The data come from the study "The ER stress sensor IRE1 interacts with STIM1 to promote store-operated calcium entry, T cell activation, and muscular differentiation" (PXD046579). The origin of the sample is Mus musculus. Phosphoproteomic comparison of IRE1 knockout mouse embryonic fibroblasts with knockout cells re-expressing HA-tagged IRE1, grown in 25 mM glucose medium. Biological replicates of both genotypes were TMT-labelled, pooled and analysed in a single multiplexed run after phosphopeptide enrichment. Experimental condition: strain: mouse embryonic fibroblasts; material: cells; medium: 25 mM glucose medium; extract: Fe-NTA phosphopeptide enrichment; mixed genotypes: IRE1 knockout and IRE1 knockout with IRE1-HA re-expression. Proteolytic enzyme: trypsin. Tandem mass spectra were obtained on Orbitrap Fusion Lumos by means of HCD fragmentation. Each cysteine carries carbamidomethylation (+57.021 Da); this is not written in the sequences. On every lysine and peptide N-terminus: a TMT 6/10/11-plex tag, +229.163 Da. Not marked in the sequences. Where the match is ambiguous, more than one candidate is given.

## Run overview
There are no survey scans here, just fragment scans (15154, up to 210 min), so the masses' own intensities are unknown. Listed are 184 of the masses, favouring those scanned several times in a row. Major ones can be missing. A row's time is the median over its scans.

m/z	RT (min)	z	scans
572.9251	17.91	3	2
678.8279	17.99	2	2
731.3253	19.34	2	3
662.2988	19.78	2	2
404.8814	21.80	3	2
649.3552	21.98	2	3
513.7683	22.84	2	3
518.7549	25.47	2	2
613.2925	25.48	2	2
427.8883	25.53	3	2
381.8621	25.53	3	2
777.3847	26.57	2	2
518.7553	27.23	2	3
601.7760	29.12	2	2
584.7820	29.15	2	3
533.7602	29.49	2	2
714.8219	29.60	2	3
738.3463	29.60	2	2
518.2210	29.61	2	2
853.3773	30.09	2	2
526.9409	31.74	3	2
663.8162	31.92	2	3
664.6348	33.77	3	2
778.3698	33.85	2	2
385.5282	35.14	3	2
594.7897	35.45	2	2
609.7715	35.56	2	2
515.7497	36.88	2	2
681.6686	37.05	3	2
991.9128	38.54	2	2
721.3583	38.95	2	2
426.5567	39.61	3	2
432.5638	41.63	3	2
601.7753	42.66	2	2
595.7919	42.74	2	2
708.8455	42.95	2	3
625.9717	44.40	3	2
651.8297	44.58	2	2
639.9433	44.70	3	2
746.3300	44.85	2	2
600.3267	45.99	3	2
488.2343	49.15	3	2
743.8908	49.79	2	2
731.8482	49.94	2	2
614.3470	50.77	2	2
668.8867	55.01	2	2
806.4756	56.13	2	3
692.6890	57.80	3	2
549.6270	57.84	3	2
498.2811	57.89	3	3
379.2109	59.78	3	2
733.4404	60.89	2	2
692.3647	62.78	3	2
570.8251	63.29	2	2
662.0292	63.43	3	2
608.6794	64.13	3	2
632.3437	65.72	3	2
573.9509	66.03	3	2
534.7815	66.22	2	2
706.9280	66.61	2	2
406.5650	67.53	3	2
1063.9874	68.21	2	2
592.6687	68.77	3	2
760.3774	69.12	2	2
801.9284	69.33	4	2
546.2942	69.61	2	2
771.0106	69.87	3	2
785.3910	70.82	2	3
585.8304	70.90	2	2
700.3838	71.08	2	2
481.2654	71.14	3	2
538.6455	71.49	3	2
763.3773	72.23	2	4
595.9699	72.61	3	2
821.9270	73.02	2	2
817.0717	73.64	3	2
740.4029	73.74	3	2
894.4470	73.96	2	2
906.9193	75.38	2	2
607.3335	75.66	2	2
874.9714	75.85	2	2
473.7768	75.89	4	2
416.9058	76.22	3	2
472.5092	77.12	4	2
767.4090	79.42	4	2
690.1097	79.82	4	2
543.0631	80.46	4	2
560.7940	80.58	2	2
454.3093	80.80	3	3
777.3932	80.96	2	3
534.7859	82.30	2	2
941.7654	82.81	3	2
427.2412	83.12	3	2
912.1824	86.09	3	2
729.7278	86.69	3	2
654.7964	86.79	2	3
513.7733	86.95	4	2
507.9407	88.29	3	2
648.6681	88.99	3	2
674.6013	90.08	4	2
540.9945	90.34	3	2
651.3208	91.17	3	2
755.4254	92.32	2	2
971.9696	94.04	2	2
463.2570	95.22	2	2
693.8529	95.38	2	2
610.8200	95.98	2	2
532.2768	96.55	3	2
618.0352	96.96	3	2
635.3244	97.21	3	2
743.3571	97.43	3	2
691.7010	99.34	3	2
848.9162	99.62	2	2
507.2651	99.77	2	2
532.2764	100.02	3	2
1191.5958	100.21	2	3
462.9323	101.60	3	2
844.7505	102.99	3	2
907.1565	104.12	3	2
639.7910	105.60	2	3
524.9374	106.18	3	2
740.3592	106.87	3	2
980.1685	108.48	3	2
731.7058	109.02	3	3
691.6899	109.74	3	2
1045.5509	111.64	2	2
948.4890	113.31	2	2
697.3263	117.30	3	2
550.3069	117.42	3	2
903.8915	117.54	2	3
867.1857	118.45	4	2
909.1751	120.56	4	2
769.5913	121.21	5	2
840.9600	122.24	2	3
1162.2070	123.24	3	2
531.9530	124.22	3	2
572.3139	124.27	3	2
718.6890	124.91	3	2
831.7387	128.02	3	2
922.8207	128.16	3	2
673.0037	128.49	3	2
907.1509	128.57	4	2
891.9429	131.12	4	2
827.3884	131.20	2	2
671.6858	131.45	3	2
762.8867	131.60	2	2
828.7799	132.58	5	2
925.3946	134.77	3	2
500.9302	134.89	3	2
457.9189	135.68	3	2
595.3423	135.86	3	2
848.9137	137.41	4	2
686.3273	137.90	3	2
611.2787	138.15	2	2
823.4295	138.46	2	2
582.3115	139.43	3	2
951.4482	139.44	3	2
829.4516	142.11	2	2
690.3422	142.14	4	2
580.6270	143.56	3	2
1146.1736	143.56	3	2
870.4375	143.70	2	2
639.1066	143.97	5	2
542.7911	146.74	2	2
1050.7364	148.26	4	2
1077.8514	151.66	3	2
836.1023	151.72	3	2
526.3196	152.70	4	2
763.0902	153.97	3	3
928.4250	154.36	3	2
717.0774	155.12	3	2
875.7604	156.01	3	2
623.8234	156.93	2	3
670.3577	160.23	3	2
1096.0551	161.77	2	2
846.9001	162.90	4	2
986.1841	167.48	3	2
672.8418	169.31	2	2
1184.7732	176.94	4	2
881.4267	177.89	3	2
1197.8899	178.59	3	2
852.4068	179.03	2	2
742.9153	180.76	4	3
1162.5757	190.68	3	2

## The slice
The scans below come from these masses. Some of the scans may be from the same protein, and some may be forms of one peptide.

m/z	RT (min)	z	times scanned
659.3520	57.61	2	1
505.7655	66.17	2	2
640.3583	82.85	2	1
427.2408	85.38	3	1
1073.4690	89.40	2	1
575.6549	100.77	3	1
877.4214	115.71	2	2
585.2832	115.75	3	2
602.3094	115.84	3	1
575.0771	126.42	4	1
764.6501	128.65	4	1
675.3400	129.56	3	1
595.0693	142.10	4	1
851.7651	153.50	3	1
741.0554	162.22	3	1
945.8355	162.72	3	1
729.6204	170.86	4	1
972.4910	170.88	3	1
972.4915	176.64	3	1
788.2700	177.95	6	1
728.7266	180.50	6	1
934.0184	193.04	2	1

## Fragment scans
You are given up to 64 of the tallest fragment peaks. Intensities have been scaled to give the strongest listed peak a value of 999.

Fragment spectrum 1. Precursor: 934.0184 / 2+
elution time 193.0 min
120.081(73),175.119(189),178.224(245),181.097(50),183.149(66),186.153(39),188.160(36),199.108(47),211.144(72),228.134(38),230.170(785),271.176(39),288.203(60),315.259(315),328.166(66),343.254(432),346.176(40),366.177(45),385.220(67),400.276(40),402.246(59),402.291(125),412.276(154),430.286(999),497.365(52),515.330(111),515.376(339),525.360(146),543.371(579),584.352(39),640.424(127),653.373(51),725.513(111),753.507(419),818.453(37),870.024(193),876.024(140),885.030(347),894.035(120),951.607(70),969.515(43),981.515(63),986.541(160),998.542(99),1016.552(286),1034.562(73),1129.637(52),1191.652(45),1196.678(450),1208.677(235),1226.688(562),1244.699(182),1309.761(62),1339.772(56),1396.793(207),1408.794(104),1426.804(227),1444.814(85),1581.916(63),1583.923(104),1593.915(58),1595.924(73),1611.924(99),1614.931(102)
Leading candidate: ISLPLPTFSS(ph)LNLR
Estimated confidence: favoured
Not ruled out: ISLPLPTFS(ph)SLNLR (outside chance)
Positional isomers that this scan does not fully resolve.
Interpreted peaks (first sequence):
- 120.081: imm F
- 175.119: y1
- 181.097: internal PT-H2O
- 183.149: internal LP-CO
- 199.108: internal PT
- 211.144: internal LP
- 228.134: internal LN
- 230.170: whole tag
- 271.176: y2-NH3
- 288.203: y2
- 315.259: a1
- 328.166: internal PTF-H2O
- 343.254: b1
- 346.176: internal PTF
- 385.220: y3-NH3
- 402.246: y3
- 402.291: a2
- 412.276: b2-H2O
- 430.286: b2
- 515.330: y4
- 515.376: a3
- 525.360: b3-H2O
- 543.371: b3
- 584.352: y5-H3PO4
- 640.424: b4
- 725.513: a5
- 753.507: b5
- 818.453: y7-H3PO4
- 885.030: precursor-H3PO4++
- 951.607: b7
- 1016.552: y9-H3PO4
- 1129.637: y10-H3PO4
- 1226.688: y11-H3PO4
- 1339.772: y12-H3PO4
- 1426.804: y13-H3PO4

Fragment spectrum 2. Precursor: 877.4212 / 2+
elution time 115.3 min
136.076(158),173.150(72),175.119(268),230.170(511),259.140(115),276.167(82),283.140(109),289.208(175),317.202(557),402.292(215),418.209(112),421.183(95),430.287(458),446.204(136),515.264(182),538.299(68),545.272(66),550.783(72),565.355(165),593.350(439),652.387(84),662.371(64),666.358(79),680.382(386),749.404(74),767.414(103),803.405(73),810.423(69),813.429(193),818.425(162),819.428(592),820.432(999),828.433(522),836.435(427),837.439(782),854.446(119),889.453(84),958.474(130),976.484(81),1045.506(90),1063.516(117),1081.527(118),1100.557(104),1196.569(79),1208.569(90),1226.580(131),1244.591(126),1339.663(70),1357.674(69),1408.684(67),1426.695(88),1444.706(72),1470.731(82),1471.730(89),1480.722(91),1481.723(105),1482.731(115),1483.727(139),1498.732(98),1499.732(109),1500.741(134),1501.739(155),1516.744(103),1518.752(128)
Leading candidate: SLYSSS(ph)PGGAYVTR
Estimated confidence: secure
Not ruled out: none
Interpreted peaks:
- 136.076: imm Y
- 175.119: y1
- 230.170: whole tag
- 259.140: y2-NH3
- 276.167: y2
- 283.140: internal PGGA
- 289.208: a1
- 317.202: b1
- 402.292: a2
- 430.287: b2
- 446.204: internal PGGAY
- 538.299: y4
- 545.272: internal PGGAYV
- 565.355: a3
- 593.350: b3
- 652.387: a4
- 662.371: b4-H2O
- 666.358: y6
- 680.382: b4
- 749.404: b5-H2O
- 767.414: b5
- 803.405: y8-NH3
- 820.432: y8
- 828.433: precursor-H3PO4++
- 836.435: b6-H3PO4
- 889.453: y9-H3PO4
- 976.484: y10-H3PO4
- 1063.516: y11-H3PO4
- 1226.580: y12-H3PO4
- 1339.663: y13-H3PO4

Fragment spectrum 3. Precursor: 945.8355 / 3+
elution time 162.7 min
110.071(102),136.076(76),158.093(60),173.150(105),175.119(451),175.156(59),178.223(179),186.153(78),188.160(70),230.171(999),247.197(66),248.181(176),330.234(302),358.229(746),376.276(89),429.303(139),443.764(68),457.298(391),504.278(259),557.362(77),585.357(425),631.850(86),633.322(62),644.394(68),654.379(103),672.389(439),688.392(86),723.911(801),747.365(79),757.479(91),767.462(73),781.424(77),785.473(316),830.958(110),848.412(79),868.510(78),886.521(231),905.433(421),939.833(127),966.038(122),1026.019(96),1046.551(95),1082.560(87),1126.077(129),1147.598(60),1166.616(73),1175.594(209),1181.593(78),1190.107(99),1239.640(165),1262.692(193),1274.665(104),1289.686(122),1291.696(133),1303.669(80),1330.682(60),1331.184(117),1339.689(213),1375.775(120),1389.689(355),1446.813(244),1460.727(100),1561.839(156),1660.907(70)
Leading candidate: QVQSLTCEVDALKGTNESLER
Estimated confidence: secure
Not ruled out: none
Interpreted peaks:
- 158.093: y1-NH3
- 175.119: y1
- 230.171: whole tag
- 330.234: a1
- 358.229: b1
- 429.303: a2
- 457.298: b2
- 504.278: y4
- 557.362: a3
- 585.357: b3
- 631.850: y9++
- 633.322: y5
- 644.394: a4
- 654.379: b4-H2O
- 672.389: b4
- 688.392: y10++
- 723.911: y11++
- 747.365: y6
- 757.479: a5
- 767.462: b5-H2O
- 781.424: y12++
- 785.473: b5
- 830.958: y13++
- 848.412: y7
- 868.510: b6-H2O
- 886.521: b6
- 905.433: y8
- 939.833: precursor-H2O+++
- 966.038: b13++
- 1026.019: y16++
- 1046.551: b7
- 1082.560: y17++
- 1126.077: y18++
- 1147.598: a8
- 1166.616: b17++
- 1175.594: b8
- 1181.593: y19-NH3++
- 1190.107: y19++
- 1239.640: y20++
- 1262.692: y9
- 1274.665: b9
- 1331.184: b20++
- 1375.775: y10
- 1389.689: b10
- 1446.813: y11
- 1460.727: b11
- 1561.839: y12
- 1660.907: y13

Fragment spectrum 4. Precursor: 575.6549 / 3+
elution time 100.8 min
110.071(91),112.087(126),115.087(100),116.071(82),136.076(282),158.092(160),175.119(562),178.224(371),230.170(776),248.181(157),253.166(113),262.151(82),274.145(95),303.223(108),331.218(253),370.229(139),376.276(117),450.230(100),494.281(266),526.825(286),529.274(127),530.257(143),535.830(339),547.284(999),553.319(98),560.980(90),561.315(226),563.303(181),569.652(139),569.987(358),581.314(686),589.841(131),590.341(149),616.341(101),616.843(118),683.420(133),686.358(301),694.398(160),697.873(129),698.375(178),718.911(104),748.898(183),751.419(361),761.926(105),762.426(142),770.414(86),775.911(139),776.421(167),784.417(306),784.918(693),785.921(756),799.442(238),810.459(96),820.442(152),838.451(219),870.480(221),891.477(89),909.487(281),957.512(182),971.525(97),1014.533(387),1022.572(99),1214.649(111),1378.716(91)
Leading candidate: TYSLGSALRPSTSR
Estimated confidence: secure
Not ruled out: none
Interpreted peaks:
- 112.087: imm R-NH3
- 136.076: imm Y
- 158.092: y1-NH3
- 175.119: y1
- 230.170: whole tag
- 262.151: y2
- 274.145: y5++
- 303.223: a1
- 331.218: b1
- 450.230: y4
- 494.281: b2
- 529.274: y5-H2O
- 530.257: y5-NH3
- 547.284: y5
- 553.319: a3
- 563.303: b3-H2O
- 569.652: precursor-H2O+++
- 581.314: b3
- 589.841: b9++
- 590.341: b9++ iso1
- 616.341: y12++
- 616.843: y12++ iso1
- 686.358: y6-NH3
- 694.398: b4
- 697.873: y13++
- 698.375: y13++ iso1
- 751.419: b5
- 799.442: y7-NH3
- 810.459: a6
- 820.442: b6-H2O
- 838.451: b6
- 870.480: y8-NH3
- 891.477: b7-H2O
- 909.487: b7
- 957.512: y9-NH3
- 1014.533: y10-NH3
- 1022.572: b8
- 1214.649: y12-NH3

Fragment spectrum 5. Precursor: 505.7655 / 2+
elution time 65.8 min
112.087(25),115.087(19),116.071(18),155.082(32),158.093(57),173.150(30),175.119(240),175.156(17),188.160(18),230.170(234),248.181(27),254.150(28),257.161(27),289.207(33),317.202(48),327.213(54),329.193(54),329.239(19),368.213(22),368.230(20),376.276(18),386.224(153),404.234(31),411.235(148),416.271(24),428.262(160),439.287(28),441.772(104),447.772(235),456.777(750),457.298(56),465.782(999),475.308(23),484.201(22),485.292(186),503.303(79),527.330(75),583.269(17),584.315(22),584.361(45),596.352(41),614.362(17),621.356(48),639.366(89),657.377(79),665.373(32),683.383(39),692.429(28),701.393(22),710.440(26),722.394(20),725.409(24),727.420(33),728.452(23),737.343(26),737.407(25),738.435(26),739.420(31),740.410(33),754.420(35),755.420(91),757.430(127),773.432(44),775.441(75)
Leading candidate: SS(ph)VPGVR
Estimated confidence: probable
Not ruled out: none
Interpreted peaks:
- 112.087: imm R-NH3
- 155.082: internal PG
- 158.093: y1-NH3
- 175.119: y1
- 230.170: whole tag
- 254.150: internal VPG
- 257.161: y2-NH3
- 289.207: a1
- 317.202: b1
- 386.224: b2-H3PO4
- 411.235: y4-NH3
- 428.262: y4
- 456.777: precursor-H3PO4++
- 484.201: b2
- 485.292: b3-H3PO4
- 527.330: y5
- 583.269: b3
- 596.352: y6-H3PO4
- 639.366: b5-H3PO4
- 737.343: b5
- 738.435: b6-H3PO4

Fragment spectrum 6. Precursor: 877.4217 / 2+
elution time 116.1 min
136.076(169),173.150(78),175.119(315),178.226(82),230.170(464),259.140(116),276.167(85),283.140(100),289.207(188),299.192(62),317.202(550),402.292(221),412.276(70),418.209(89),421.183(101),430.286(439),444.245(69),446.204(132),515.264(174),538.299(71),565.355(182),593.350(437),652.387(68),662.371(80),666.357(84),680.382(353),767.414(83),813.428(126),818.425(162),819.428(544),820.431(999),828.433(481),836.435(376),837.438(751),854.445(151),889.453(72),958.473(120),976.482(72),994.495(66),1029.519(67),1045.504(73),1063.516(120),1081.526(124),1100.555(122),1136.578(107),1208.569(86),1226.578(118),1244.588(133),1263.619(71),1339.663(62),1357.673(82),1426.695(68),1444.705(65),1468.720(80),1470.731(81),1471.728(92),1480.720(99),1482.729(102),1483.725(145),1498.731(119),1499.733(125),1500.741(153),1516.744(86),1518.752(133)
The same precursor as scan 2. Shared peaks include that scan's b3, b4, b5, y1, y2, y4, y6 and y8.
Leading candidate: SLYSSS(ph)PGGAYVTR
Estimated confidence: secure
Not ruled out: none
Interpreted peaks:
- 136.076: imm Y
- 175.119: y1
- 230.170: whole tag
- 259.140: y2-NH3
- 276.167: y2
- 283.140: internal PGGA
- 289.207: a1
- 317.202: b1
- 402.292: a2
- 412.276: b2-H2O
- 430.286: b2
- 446.204: internal PGGAY
- 538.299: y4
- 565.355: a3
- 593.350: b3
- 652.387: a4
- 662.371: b4-H2O
- 666.357: y6
- 680.382: b4
- 767.414: b5
- 820.431: y8
- 828.433: precursor-H3PO4++
- 836.435: b6-H3PO4
- 889.453: y9-H3PO4
- 976.482: y10-H3PO4
- 1063.516: y11-H3PO4
- 1226.578: y12-H3PO4
- 1339.663: y13-H3PO4

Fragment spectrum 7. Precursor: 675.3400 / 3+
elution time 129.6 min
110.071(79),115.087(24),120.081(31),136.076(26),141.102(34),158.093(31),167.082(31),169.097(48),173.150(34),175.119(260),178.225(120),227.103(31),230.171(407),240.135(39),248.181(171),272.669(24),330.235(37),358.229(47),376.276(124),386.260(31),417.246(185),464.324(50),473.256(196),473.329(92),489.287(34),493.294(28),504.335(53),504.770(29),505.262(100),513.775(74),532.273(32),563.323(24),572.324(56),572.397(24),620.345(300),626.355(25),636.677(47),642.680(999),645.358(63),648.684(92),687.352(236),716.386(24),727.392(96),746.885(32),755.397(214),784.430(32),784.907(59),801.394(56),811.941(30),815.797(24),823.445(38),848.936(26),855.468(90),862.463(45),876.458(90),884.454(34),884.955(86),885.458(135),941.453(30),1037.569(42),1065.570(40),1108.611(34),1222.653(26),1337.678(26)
Leading candidate: QDVDNAS(ph)LARLDLER
Estimated confidence: secure
Not ruled out: none
Interpreted peaks:
- 158.093: y1-NH3
- 175.119: y1
- 230.171: whole tag
- 330.235: a1
- 358.229: b1
- 417.246: y3
- 473.256: b2
- 493.294: y8++
- 532.273: y4
- 563.323: y10-H3PO4++
- 572.324: b3
- 620.345: y11-H3PO4++
- 642.680: precursor-H3PO4+++
- 645.358: y5
- 687.352: b4
- 727.392: y13-H3PO4++
- 755.397: b12-H3PO4++
- 784.430: y6-NH3
- 784.907: y14-H3PO4++
- 801.394: b5
- 811.941: b13-H3PO4++
- 855.468: y7-NH3
- 876.458: b14-H3PO4++
- 941.453: b7-H3PO4

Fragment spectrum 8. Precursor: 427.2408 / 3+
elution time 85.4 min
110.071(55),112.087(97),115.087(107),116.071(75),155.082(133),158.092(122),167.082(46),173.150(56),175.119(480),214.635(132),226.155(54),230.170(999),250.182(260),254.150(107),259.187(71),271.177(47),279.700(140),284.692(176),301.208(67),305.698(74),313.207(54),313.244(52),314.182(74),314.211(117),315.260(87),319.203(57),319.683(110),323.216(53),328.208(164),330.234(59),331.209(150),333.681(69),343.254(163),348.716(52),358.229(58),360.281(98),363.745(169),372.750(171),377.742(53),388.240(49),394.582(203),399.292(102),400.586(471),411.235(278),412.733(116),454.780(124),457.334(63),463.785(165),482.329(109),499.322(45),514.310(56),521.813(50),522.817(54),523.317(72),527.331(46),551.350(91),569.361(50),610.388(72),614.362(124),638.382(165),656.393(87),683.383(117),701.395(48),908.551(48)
Leading candidate: LRS(ph)SVPGVR
Estimated confidence: secure
Not ruled out: none
Interpreted peaks:
- 112.087: imm R-NH3
- 158.092: y1-NH3
- 175.119: y1
- 214.635: y4++
- 230.170: whole tag
- 250.182: b2++
- 254.150: internal VPG
- 284.692: b3-H3PO4++
- 314.182: y3-NH3
- 315.260: a1
- 328.208: b4-H3PO4++
- 331.209: y3
- 333.681: b3++
- 343.254: b1
- 377.742: b5-H3PO4++
- 394.582: precursor-H3PO4+++
- 411.235: y4-NH3
- 454.780: b7-H3PO4++
- 482.329: b2-NH3
- 527.331: y5
- 614.362: y6
- 683.383: y7-H3PO4
- 908.551: b7-H3PO4

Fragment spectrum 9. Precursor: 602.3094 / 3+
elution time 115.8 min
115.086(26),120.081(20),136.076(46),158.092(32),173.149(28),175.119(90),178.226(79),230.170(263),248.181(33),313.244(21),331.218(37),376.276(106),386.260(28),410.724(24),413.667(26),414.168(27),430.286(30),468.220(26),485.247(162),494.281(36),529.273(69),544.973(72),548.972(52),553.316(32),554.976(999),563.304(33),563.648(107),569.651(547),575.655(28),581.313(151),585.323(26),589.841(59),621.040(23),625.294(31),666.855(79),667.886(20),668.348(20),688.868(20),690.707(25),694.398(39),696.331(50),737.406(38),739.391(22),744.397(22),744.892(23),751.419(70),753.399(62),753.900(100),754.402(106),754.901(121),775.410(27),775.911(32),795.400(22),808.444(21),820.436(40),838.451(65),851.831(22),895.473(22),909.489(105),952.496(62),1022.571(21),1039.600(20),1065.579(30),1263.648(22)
Leading candidate: TYSLGSALRPSTS(ph)R
Estimated confidence: uncertain
Not ruled out: TYSLGSALRPS(ph)TSR (uncertain); TYSLGSALRPST(ph)SR (outside chance)
Positional isomers that this scan does not fully resolve.
Interpreted peaks (first sequence):
- 136.076: imm Y
- 158.092: y1-NH3
- 175.119: y1
- 230.170: whole tag
- 331.218: b1
- 494.281: b2
- 529.273: y5-H3PO4
- 553.316: a3
- 563.304: b3-H2O
- 569.651: precursor-H3PO4+++
- 581.313: b3
- 589.841: b9++
- 688.868: y13-H3PO4++
- 694.398: b4
- 751.419: b5
- 820.436: b6-H2O
- 838.451: b6
- 909.489: b7
- 1022.571: b8

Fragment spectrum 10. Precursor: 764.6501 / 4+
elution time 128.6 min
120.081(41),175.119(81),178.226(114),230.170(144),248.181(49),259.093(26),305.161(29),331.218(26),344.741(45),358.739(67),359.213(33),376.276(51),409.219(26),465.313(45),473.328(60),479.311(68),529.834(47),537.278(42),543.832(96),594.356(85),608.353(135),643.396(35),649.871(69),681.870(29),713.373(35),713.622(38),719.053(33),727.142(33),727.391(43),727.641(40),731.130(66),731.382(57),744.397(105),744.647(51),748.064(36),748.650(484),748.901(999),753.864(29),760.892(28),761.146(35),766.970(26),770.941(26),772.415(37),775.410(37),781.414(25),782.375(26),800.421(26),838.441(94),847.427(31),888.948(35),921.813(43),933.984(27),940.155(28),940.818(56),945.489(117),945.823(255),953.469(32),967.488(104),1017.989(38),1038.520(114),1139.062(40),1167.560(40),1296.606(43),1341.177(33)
Leading candidate: EKLQEEM(ox)LQREEAESTLQSFR
Estimated confidence: secure
Not ruled out: none
Interpreted peaks:
- 120.081: imm F
- 175.119: y1
- 230.170: whole tag
- 305.161: y2-NH3
- 331.218: a1
- 358.739: b2++
- 359.213: b1
- 409.219: y3
- 479.311: b4++
- 537.278: y4
- 543.832: b5++
- 608.353: b6++
- 681.870: b7++
- 748.650: precursor-CH4SO++++
- 748.901: precursor-CH4SO++++ iso1
- 782.375: y13-NH3++
- 838.441: y7
- 847.427: y14++
- 967.488: y8
- 1038.520: y9
- 1167.560: y10
- 1296.606: y11

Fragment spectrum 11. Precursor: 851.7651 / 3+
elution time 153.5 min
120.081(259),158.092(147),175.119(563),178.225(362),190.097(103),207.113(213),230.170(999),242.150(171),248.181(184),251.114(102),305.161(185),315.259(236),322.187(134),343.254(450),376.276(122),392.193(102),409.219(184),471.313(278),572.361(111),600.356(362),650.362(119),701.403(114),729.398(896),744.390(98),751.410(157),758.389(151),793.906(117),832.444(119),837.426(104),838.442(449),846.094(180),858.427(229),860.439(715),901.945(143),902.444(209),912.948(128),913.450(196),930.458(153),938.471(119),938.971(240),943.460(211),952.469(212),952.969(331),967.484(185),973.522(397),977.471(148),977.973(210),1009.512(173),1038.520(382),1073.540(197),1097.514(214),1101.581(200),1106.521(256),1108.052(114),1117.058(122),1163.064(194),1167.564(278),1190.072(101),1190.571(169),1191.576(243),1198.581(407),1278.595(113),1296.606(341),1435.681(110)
Against scan 10, this peptide measures about 502.30 Da lighter. The peaks in common include scan 10's y1, y3, y7, y8, y9, y10 and y11.
Leading candidate: LQEEMLQREEAESTLQSFR
Estimated confidence: secure
Not ruled out: none
Interpreted peaks:
- 120.081: imm F
- 158.092: y1-NH3
- 175.119: y1
- 230.170: whole tag
- 242.150: internal LQ
- 305.161: y2-NH3
- 315.259: a1
- 322.187: y2
- 343.254: b1
- 392.193: y3-NH3
- 409.219: y3
- 471.313: b2
- 572.361: a3
- 600.356: b3
- 650.362: y5
- 701.403: a4
- 729.398: b4
- 751.410: y6
- 758.389: b10++
- 793.906: b11++
- 832.444: a5
- 838.442: y7
- 846.094: precursor-NH3+++
- 858.427: b12++
- 860.439: b5
- 901.945: b13++
- 902.444: b13++ iso1
- 912.948: y15++
- 913.450: y15++ iso1
- 943.460: b14-H2O++
- 952.469: b14++
- 952.969: b14++ iso1
- 967.484: y8
- 973.522: b6
- 977.471: y16++
- 977.973: y16++ iso1
- 1038.520: y9
- 1097.514: y18-NH3++
- 1101.581: b7
- 1167.564: y10
- 1278.595: y11-H2O
- 1296.606: y11
- 1435.681: y12-NH3

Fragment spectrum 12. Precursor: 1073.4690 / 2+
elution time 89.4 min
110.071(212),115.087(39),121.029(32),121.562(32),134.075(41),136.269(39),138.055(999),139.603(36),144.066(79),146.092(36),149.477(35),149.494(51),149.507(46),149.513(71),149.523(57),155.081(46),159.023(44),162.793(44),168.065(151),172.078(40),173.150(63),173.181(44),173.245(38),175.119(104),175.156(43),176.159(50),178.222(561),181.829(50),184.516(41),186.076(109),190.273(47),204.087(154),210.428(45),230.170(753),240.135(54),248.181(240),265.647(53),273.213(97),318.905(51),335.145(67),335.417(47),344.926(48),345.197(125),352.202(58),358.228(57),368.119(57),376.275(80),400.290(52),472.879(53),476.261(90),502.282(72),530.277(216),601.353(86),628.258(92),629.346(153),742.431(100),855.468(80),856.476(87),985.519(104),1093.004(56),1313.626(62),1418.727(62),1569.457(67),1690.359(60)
Leading candidate: DGQVINETS(ph)QHHDDLE
Estimated confidence: uncertain
Not ruled out: DGQVINET(ph)SQHHDDLE (outside chance)
Positional isomers that this scan does not fully resolve.
Interpreted peaks (first sequence):
- 110.071: imm H
- 230.170: whole tag
- 345.197: b1
- 502.282: a3
- 530.277: b3
- 601.353: a4
- 628.258: y5
- 629.346: b4
- 742.431: b5
- 856.476: b6
- 985.519: b7

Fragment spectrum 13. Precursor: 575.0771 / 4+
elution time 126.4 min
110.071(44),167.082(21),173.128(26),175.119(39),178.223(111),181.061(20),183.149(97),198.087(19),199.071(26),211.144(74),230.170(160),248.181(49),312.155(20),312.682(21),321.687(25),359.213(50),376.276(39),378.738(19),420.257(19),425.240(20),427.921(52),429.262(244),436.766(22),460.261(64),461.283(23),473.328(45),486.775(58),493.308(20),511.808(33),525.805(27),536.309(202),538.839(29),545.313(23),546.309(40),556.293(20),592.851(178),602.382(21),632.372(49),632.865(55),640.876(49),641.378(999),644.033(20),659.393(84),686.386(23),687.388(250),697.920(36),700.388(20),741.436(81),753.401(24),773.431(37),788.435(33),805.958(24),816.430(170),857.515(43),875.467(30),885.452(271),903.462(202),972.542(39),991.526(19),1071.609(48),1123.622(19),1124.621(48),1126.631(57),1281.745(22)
Leading candidate: ETNLESLPLVDTHSKR
Estimated confidence: secure
Not ruled out: none
Interpreted peaks:
- 110.071: imm H
- 175.119: y1
- 183.149: internal LP-CO
- 211.144: internal LP
- 230.170: whole tag
- 359.213: b1
- 378.738: y4++
- 420.257: y5-H2O++
- 425.240: internal PLVD
- 427.921: y9+++
- 429.262: y5++
- 460.261: b2
- 486.775: y6++
- 536.309: y7++
- 546.309: a3
- 556.293: b3-H2O
- 592.851: y8++
- 602.382: y3-NH3
- 632.372: y9-H2O++
- 632.865: y9-NH3++
- 641.378: y9++
- 659.393: a4
- 687.388: b4
- 697.920: y10++
- 741.436: y11++
- 788.435: a5
- 805.958: y12++
- 816.430: b5
- 857.515: y5
- 875.467: a6
- 885.452: b6-H2O
- 903.462: b6
- 972.542: y6
- 1071.609: y7
- 1281.745: y9

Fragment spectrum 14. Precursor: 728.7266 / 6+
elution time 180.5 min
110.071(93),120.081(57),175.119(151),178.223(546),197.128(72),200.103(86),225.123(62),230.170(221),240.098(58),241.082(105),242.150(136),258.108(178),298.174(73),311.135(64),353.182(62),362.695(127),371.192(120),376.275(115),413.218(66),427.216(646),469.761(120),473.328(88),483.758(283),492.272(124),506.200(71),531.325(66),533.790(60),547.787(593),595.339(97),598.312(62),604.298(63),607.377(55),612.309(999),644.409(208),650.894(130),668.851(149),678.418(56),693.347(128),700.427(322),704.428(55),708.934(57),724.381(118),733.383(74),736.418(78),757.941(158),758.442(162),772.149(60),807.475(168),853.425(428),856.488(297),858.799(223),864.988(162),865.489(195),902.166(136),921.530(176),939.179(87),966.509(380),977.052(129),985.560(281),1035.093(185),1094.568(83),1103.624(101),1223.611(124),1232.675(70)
Leading candidate: LHDEEIQELQAQIQEQHVQIDVDVSKPDLTAALR
Estimated confidence: secure
Not ruled out: none
Interpreted peaks:
- 110.071: imm H
- 175.119: y1
- 200.103: internal QA
- 230.170: whole tag
- 240.098: internal QE-H2O
- 242.150: internal IQ
- 258.108: internal QE
- 298.174: b3++
- 353.182: internal EIQ-H2O
- 362.695: b4++
- 371.192: internal EIQ
- 427.216: b5++
- 483.758: b6++
- 531.325: y5
- 547.787: b7++
- 595.339: b3
- 607.377: y9++
- 612.309: b8++
- 644.409: y6
- 650.894: y10++
- 668.851: b9++
- 700.427: y11++
- 724.381: b4
- 757.941: y12++
- 758.442: y12++ iso1
- 807.475: y13++
- 853.425: b5
- 856.488: y8
- 864.988: y14++
- 865.489: y14++ iso1
- 902.166: y22+++
- 921.530: y15++
- 966.509: b6
- 977.052: y16-NH3++
- 985.560: y16++
- 1035.093: y17++
- 1094.568: b7
- 1103.624: y18++
- 1223.611: b8

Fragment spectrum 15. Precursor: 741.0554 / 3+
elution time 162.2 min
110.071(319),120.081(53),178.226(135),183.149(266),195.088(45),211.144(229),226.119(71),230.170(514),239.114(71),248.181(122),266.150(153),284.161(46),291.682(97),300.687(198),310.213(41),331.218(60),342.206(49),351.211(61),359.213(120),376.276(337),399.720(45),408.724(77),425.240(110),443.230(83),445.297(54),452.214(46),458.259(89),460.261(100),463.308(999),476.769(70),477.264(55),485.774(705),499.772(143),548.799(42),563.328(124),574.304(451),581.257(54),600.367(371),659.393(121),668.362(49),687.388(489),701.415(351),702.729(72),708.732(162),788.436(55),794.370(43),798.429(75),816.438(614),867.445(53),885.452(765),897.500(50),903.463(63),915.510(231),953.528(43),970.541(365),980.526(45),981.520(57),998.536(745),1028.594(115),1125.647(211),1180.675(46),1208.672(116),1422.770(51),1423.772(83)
Against scan 13, this peptide measures about 76.13 Da lighter. The peaks in common include that scan's b1, b2, b4 and b5.
Leading candidate: ETNLES(ph)LPLVDTHSK
Estimated confidence: secure
Not ruled out: none
Interpreted peaks:
- 110.071: imm H
- 183.149: internal LP-CO
- 211.144: internal LP
- 230.170: whole tag
- 239.114: internal TH
- 291.682: y3-H2O++
- 300.687: y3++
- 310.213: internal PLV
- 331.218: a1
- 342.206: y4-H2O++
- 351.211: y4++
- 359.213: b1
- 376.276: y1
- 399.720: y5-H2O++
- 408.724: y5++
- 425.240: internal PLVD
- 445.297: y2-H2O
- 458.259: y6++
- 460.261: b2
- 463.308: y2
- 563.328: y8++
- 574.304: b3
- 600.367: y3
- 659.393: a4
- 687.388: b4
- 701.415: y4
- 788.436: a5
- 816.438: b5
- 885.452: b6-H3PO4
- 897.500: y6-H2O
- 915.510: y6
- 998.536: b7-H3PO4
- 1028.594: y7
- 1125.647: y8
- 1208.672: b9-H3PO4
- 1422.770: b11-H3PO4
- 1423.772: b11-H3PO4 iso1

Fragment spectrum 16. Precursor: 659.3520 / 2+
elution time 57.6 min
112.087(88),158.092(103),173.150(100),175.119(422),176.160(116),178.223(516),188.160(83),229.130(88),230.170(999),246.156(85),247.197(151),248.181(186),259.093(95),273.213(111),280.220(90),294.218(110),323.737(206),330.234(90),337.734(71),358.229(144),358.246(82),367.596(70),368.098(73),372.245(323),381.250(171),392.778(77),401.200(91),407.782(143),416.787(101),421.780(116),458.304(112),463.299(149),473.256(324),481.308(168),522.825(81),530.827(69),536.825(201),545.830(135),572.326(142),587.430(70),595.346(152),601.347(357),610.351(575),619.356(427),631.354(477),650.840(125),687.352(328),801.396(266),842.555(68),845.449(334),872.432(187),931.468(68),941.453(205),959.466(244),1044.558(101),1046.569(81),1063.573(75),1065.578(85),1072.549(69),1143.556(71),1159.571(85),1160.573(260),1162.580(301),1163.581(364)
Against scan 7, this peptide measures about 706.31 Da lighter. Shared peaks include that scan's b1, b2, b3, b4, b5 and y1.
Leading candidate: QDVDNASLAR
Estimated confidence: secure
Not ruled out: none
Interpreted peaks:
- 112.087: imm R-NH3
- 158.092: y1-NH3
- 175.119: y1
- 229.130: y2-NH3
- 230.170: whole tag
- 246.156: y2
- 330.234: a1
- 358.229: b1
- 473.256: b2
- 572.326: b3
- 631.354: y6
- 650.840: precursor-NH3++
- 687.352: b4
- 801.396: b5
- 845.449: y8
- 872.432: b6
- 931.468: a7
- 941.453: b7-H2O
- 959.466: b7
- 1044.558: a8
- 1072.549: b8

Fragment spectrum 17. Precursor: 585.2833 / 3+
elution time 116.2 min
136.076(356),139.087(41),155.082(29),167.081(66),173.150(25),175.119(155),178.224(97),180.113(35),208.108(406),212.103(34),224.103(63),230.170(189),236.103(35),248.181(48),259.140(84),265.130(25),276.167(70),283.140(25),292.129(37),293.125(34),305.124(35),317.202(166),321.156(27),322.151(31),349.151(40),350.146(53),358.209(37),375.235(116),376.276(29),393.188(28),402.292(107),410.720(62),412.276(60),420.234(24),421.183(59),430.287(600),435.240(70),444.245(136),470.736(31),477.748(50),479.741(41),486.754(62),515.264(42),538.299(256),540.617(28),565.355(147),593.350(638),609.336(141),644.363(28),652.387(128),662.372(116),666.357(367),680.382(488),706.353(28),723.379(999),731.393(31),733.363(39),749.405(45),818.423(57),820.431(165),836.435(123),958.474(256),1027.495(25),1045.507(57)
Same neutral mass as scan 2, at another charge. Shared peaks include that scan's b2, b3, b4, y1, y2, y4, y6 and y8.
Leading candidate: SLYSSS(ph)PGGAYVTR
Estimated confidence: favoured
Not ruled out: SLYSS(ph)SPGGAYVTR (outside chance)
Positional isomers that this scan does not fully resolve.
Interpreted peaks (first sequence):
- 136.076: imm Y
- 155.082: internal PG
- 175.119: y1
- 212.103: internal PGG
- 230.170: whole tag
- 259.140: y2-NH3
- 276.167: y2
- 283.140: internal PGGA
- 292.129: internal GAY
- 317.202: b1
- 349.151: internal GGAY
- 358.209: y3-NH3
- 375.235: y3
- 402.292: a2
- 410.720: y8++
- 412.276: b2-H2O
- 430.287: b2
- 538.299: y4
- 565.355: a3
- 593.350: b3
- 609.336: y5
- 652.387: a4
- 662.372: b4-H2O
- 666.357: y6
- 680.382: b4
- 706.353: y7-NH3
- 723.379: y7
- 749.405: b5-H2O
- 820.431: y8
- 836.435: b6-H3PO4

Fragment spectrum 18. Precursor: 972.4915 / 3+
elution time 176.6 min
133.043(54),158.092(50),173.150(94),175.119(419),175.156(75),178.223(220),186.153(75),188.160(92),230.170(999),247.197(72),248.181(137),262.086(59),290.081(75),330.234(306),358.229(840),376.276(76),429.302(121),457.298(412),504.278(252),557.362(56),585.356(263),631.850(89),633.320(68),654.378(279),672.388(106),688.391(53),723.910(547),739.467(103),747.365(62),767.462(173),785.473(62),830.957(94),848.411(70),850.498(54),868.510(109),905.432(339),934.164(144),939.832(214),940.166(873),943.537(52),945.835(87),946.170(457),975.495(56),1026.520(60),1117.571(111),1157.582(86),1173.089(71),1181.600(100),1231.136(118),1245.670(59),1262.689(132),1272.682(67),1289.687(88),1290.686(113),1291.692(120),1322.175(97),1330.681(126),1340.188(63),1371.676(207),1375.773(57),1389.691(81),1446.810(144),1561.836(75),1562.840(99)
Against scan 3, the neutral mass is about 79.97 Da heavier. Recurring here: that scan's y9, y9++, y10, y10++, y11, y11++, y12 and y13++.
Leading candidate: QVQSLT(ph)CEVDALKGTNESLER
Estimated confidence: secure
Not ruled out: none
Interpreted peaks:
- 133.043: imm C(cam)
- 158.092: y1-NH3
- 175.119: y1
- 230.170: whole tag
- 262.086: internal CE-CO
- 290.081: internal CE
- 330.234: a1
- 358.229: b1
- 429.302: a2
- 457.298: b2
- 504.278: y4
- 557.362: a3
- 585.356: b3
- 631.850: y9++
- 633.320: y5
- 654.378: b4-H2O
- 672.388: b4
- 688.391: y10++
- 723.910: y11++
- 747.365: y6
- 767.462: b5-H2O
- 785.473: b5
- 830.957: y13++
- 848.411: y7
- 868.510: b6-H3PO4
- 905.432: y8
- 939.832: precursor-H3PO4+++
- 975.495: y15++
- 1157.582: b8-H3PO4
- 1245.670: y9-NH3
- 1262.689: y9
- 1371.676: b10-H3PO4
- 1375.773: y10
- 1446.810: y11
- 1561.836: y12
- 1562.840: y12 iso1

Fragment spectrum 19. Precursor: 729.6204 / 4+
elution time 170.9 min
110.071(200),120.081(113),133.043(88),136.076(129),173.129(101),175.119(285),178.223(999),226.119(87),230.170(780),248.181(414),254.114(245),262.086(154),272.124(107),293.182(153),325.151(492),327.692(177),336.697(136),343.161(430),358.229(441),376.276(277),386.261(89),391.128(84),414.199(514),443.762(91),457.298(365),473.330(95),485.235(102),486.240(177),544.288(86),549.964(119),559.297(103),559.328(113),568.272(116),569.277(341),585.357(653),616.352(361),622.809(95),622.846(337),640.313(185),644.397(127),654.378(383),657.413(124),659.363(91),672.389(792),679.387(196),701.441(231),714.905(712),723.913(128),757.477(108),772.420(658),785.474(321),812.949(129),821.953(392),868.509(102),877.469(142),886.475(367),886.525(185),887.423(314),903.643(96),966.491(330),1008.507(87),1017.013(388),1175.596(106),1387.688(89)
The same neutral mass as scan 18, in a different charge state, but 6 min earlier. A modification may sit on another residue here, which would move the fragments between the two sites. Shared peaks include that scan's b1, b2, b3, b4, b5 and y1.
Leading candidate: QVQSLTCEVDALKGTNES(ph)LER
Estimated confidence: probable
Not ruled out: QVQSLTCEVDALKGT(ph)NESLER (outside chance)
Positional isomers that this scan does not fully resolve.
Interpreted peaks (first sequence):
- 133.043: imm C(cam)
- 175.119: y1
- 230.170: whole tag
- 262.086: internal TC
- 358.229: b1
- 391.128: internal TCE
- 457.298: b2
- 585.357: b3
- 622.846: y9-H3PO4++
- 640.313: y20++++
- 644.397: a4
- 654.378: b4-H2O
- 657.413: internal DALK
- 672.389: b4
- 679.387: y10-H3PO4++
- 714.905: y11-H3PO4++
- 757.477: a5
- 772.420: y12-H3PO4++
- 785.474: b5
- 821.953: y13-H3PO4++
- 868.509: b6-H2O
- 886.475: y14-H3PO4++
- 886.525: b6
- 887.423: y8-H3PO4
- 966.491: y15-H3PO4++
- 1017.013: y16-H3PO4++
- 1175.596: b8

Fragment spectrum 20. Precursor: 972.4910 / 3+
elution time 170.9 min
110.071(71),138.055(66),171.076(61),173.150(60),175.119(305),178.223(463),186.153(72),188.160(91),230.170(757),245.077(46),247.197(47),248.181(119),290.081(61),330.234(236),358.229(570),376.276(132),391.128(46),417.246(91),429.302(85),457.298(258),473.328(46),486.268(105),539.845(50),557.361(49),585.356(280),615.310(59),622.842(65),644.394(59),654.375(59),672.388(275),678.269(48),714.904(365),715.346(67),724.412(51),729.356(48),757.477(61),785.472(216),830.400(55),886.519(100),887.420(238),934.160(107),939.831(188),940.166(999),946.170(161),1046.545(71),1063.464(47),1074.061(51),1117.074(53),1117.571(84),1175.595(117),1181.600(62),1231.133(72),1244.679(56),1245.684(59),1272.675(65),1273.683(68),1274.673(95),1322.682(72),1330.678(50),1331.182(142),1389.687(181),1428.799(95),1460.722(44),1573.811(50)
The same neutral mass as scan 19, at another charge and at about the same time. Recurring here: that scan's b1, b2, b3, b4, b5, b6, b8 and y1.
Leading candidate: QVQSLTCEVDALKGTNES(ph)LER
Estimated confidence: secure
Not ruled out: none
Interpreted peaks:
- 175.119: y1
- 230.170: whole tag
- 290.081: internal CE
- 330.234: a1
- 358.229: b1
- 391.128: internal TCE
- 417.246: y3
- 429.302: a2
- 457.298: b2
- 486.268: y4-H3PO4
- 557.361: a3
- 585.356: b3
- 615.310: y5-H3PO4
- 622.842: y9-H3PO4++
- 644.394: a4
- 654.375: b4-H2O
- 672.388: b4
- 714.904: y11-H3PO4++
- 729.356: y6-H3PO4
- 757.477: a5
- 785.472: b5
- 830.400: y7-H3PO4
- 886.519: b6
- 887.420: y8-H3PO4
- 939.831: precursor-H3PO4+++
- 1046.545: b7
- 1117.074: y18-H3PO4++
- 1117.571: y18-H3PO4++ iso1
- 1175.595: b8
- 1244.679: y9-H3PO4
- 1245.684: y9-H3PO4 iso1
- 1389.687: b10
- 1428.799: y11-H3PO4
- 1460.722: b11
- 1573.811: b12

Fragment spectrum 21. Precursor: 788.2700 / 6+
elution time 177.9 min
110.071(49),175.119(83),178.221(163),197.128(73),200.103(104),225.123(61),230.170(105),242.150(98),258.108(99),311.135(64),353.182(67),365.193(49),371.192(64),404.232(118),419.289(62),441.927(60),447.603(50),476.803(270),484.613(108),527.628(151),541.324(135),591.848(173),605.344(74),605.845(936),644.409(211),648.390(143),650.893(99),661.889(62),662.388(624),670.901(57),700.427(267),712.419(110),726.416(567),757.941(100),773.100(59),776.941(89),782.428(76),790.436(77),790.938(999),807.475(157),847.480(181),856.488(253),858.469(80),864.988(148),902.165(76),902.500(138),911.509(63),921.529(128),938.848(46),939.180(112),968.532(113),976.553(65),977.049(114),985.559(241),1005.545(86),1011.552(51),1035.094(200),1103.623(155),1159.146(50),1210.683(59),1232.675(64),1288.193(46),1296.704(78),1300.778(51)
Relative to scan 14, this peptide measures about 357.26 Da heavier. The peaks in common include that scan's y12++, y13++, y14++, y15++, y16++, y17++, y18++ and y22+++. Moved by the same mass, divided by the ion's charge: scan 14's b3++ to 476.803 (b4++ here), b4++ to 541.324 (b5++ here), b5 to 1210.683 (b6 here), b5++ to 605.845 (b6++ here), b6++ to 662.388 (b7++ here).
Leading candidate: KLHDEEIQELQAQIQEQHVQIDVDVSKPDLTAALR
Estimated confidence: secure
Not ruled out: none
Interpreted peaks:
- 110.071: imm H
- 175.119: y1
- 200.103: internal QA
- 230.170: whole tag
- 242.150: internal IQ
- 258.108: internal QE
- 353.182: internal EIQ-H2O
- 365.193: internal QHV
- 371.192: internal EIQ
- 404.232: b6+++
- 419.289: b3++
- 441.927: b7+++
- 476.803: b4++
- 484.613: b8+++
- 527.628: b9+++
- 541.324: b5++
- 605.845: b6++
- 644.409: y6
- 650.893: y10++
- 662.388: b7++
- 700.427: y11++
- 726.416: b8++
- 757.941: y12++
- 782.428: b9-NH3++
- 790.938: b9++
- 807.475: y13++
- 847.480: b10++
- 856.488: y8
- 864.988: y14++
- 902.165: y22+++
- 902.500: b11-H2O++
- 911.509: b11++
- 921.529: y15++
- 968.532: y24+++
- 976.553: y16-H2O++
- 977.049: y16-NH3++
- 985.559: y16++
- 1035.094: y17++
- 1103.623: y18++
- 1159.146: y19-NH3++
- 1210.683: b6
- 1300.778: y10

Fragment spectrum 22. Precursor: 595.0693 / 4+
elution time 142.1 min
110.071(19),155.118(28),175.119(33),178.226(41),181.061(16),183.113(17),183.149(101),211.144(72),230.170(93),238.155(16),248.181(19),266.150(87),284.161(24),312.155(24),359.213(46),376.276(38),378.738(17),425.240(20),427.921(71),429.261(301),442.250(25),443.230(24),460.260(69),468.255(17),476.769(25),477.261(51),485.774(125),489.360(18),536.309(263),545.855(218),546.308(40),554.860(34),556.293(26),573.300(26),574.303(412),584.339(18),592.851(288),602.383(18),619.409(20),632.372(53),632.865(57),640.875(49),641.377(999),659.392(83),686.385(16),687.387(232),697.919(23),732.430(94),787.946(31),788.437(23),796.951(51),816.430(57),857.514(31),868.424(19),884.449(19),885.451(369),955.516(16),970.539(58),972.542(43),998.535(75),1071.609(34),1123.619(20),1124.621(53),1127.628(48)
Relative to scan 13, this peptide measures about 79.97 Da heavier. The peaks in common include scan 13's y5++, y6, y7, y7++, y8++, y9++, y9+++ and y10++.
Leading candidate: ETNLES(ph)LPLVDTHSKR
Estimated confidence: secure
Not ruled out: none
Interpreted peaks:
- 110.071: imm H
- 175.119: y1
- 183.149: internal LP-CO
- 211.144: internal LP
- 230.170: whole tag
- 359.213: b1
- 378.738: y4++
- 425.240: internal PLVD
- 427.921: y9+++
- 429.261: y5++
- 442.250: b2-H2O
- 460.260: b2
- 536.309: y7++
- 546.308: a3
- 556.293: b3-H2O
- 574.303: b3
- 584.339: y8-NH3++
- 592.851: y8++
- 602.383: y3-NH3
- 619.409: y3
- 632.372: y9-H2O++
- 632.865: y9-NH3++
- 641.377: y9++
- 659.392: a4
- 687.387: b4
- 697.919: y10++
- 732.430: y11-H3PO4++
- 788.437: a5
- 796.951: y12-H3PO4++
- 816.430: b5
- 857.514: y5
- 885.451: b6-H3PO4
- 955.516: y6-NH3
- 972.542: y6
- 998.535: b7-H3PO4
- 1071.609: y7

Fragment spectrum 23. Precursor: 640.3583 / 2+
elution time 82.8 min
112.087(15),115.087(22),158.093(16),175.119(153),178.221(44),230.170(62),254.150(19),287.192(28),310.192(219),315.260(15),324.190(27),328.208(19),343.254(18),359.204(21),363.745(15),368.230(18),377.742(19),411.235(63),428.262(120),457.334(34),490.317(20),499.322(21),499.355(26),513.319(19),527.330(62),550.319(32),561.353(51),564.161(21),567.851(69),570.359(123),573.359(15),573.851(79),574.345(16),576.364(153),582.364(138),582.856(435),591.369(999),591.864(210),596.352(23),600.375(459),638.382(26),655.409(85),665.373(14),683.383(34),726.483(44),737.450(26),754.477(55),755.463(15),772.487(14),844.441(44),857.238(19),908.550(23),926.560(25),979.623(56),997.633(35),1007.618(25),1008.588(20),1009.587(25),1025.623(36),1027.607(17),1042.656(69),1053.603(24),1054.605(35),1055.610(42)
The same neutral mass as scan 8, at another charge, but 3 min earlier. A modification may sit on another residue here, which would move the fragments between the two sites. The peaks in common include scan 8's b1, y1 and y5.
Leading candidate: LRSS(ph)VPGVR
Estimated confidence: probable
Not ruled out: LRS(ph)SVPGVR (outside chance)
Positional isomers that this scan does not fully resolve.
Interpreted peaks (first sequence):
- 112.087: imm R-NH3
- 158.093: y1-NH3
- 175.119: y1
- 230.170: whole tag
- 254.150: internal VPG
- 315.260: a1
- 328.208: b4-H3PO4++
- 343.254: b1
- 377.742: b5-H3PO4++
- 411.235: y4-NH3
- 428.262: y4
- 499.355: b2
- 527.330: y5
- 591.369: precursor-H3PO4++
- 596.352: y6-H3PO4
- 655.409: b4-H3PO4
- 683.383: y7-H3PO4
- 754.477: b5-H3PO4
- 908.550: b7-H3PO4
- 1007.618: b8-H3PO4

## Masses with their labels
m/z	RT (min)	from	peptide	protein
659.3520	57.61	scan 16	QDVDNASLAR	Vim
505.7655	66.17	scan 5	SS(ph)VPGVR	Vim
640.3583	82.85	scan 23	LRSS(ph)VPGVR (site uncertain)	Vim
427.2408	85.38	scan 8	LRS(ph)SVPGVR	Vim
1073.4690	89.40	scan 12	DGQVINETS(ph)QHHDDLE (site uncertain)	Vim
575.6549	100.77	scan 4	TYSLGSALRPSTSR	Vim
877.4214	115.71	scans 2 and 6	SLYSSS(ph)PGGAYVTR	Vim
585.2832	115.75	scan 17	SLYSSS(ph)PGGAYVTR (site uncertain)	Vim
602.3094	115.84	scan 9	TYSLGSALRPSTS(ph)R (site uncertain)	Vim
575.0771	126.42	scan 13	ETNLESLPLVDTHSKR	Vim
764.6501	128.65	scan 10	EKLQEEM(ox)LQREEAESTLQSFR	Vim
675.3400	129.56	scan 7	QDVDNAS(ph)LARLDLER	Vim
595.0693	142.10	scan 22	ETNLES(ph)LPLVDTHSKR	Vim
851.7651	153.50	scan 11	LQEEMLQREEAESTLQSFR	Vim
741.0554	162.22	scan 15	ETNLES(ph)LPLVDTHSK	Vim
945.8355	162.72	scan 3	QVQSLTCEVDALKGTNESLER	Vim
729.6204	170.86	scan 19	QVQSLTCEVDALKGTNES(ph)LER (site uncertain)	Vim
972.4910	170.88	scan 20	QVQSLTCEVDALKGTNES(ph)LER	Vim
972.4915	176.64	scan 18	QVQSLT(ph)CEVDALKGTNESLER	Vim
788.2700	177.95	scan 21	KLHDEEIQELQAQIQEQHVQIDVDVSKPDLTAALR	Vim
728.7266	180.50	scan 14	LHDEEIQELQAQIQEQHVQIDVDVSKPDLTAALR	Vim
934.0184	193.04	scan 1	ISLPLPTFSS(ph)LNLR (site uncertain)	Vim

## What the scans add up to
- Scans 1, 2, 3, 4, 5, 6, 7, 8, 9, 10, 11, 12, 13, 14, 15, 16, 17, 18, 19, 20, 21, 22 and 23: 15 peptides of Vimentin (Vim, P20152). These scans cover residues 37-64, 70-78, 187-222, 236-270, 322-342, 411-440 and 451-466 of its 466 residues.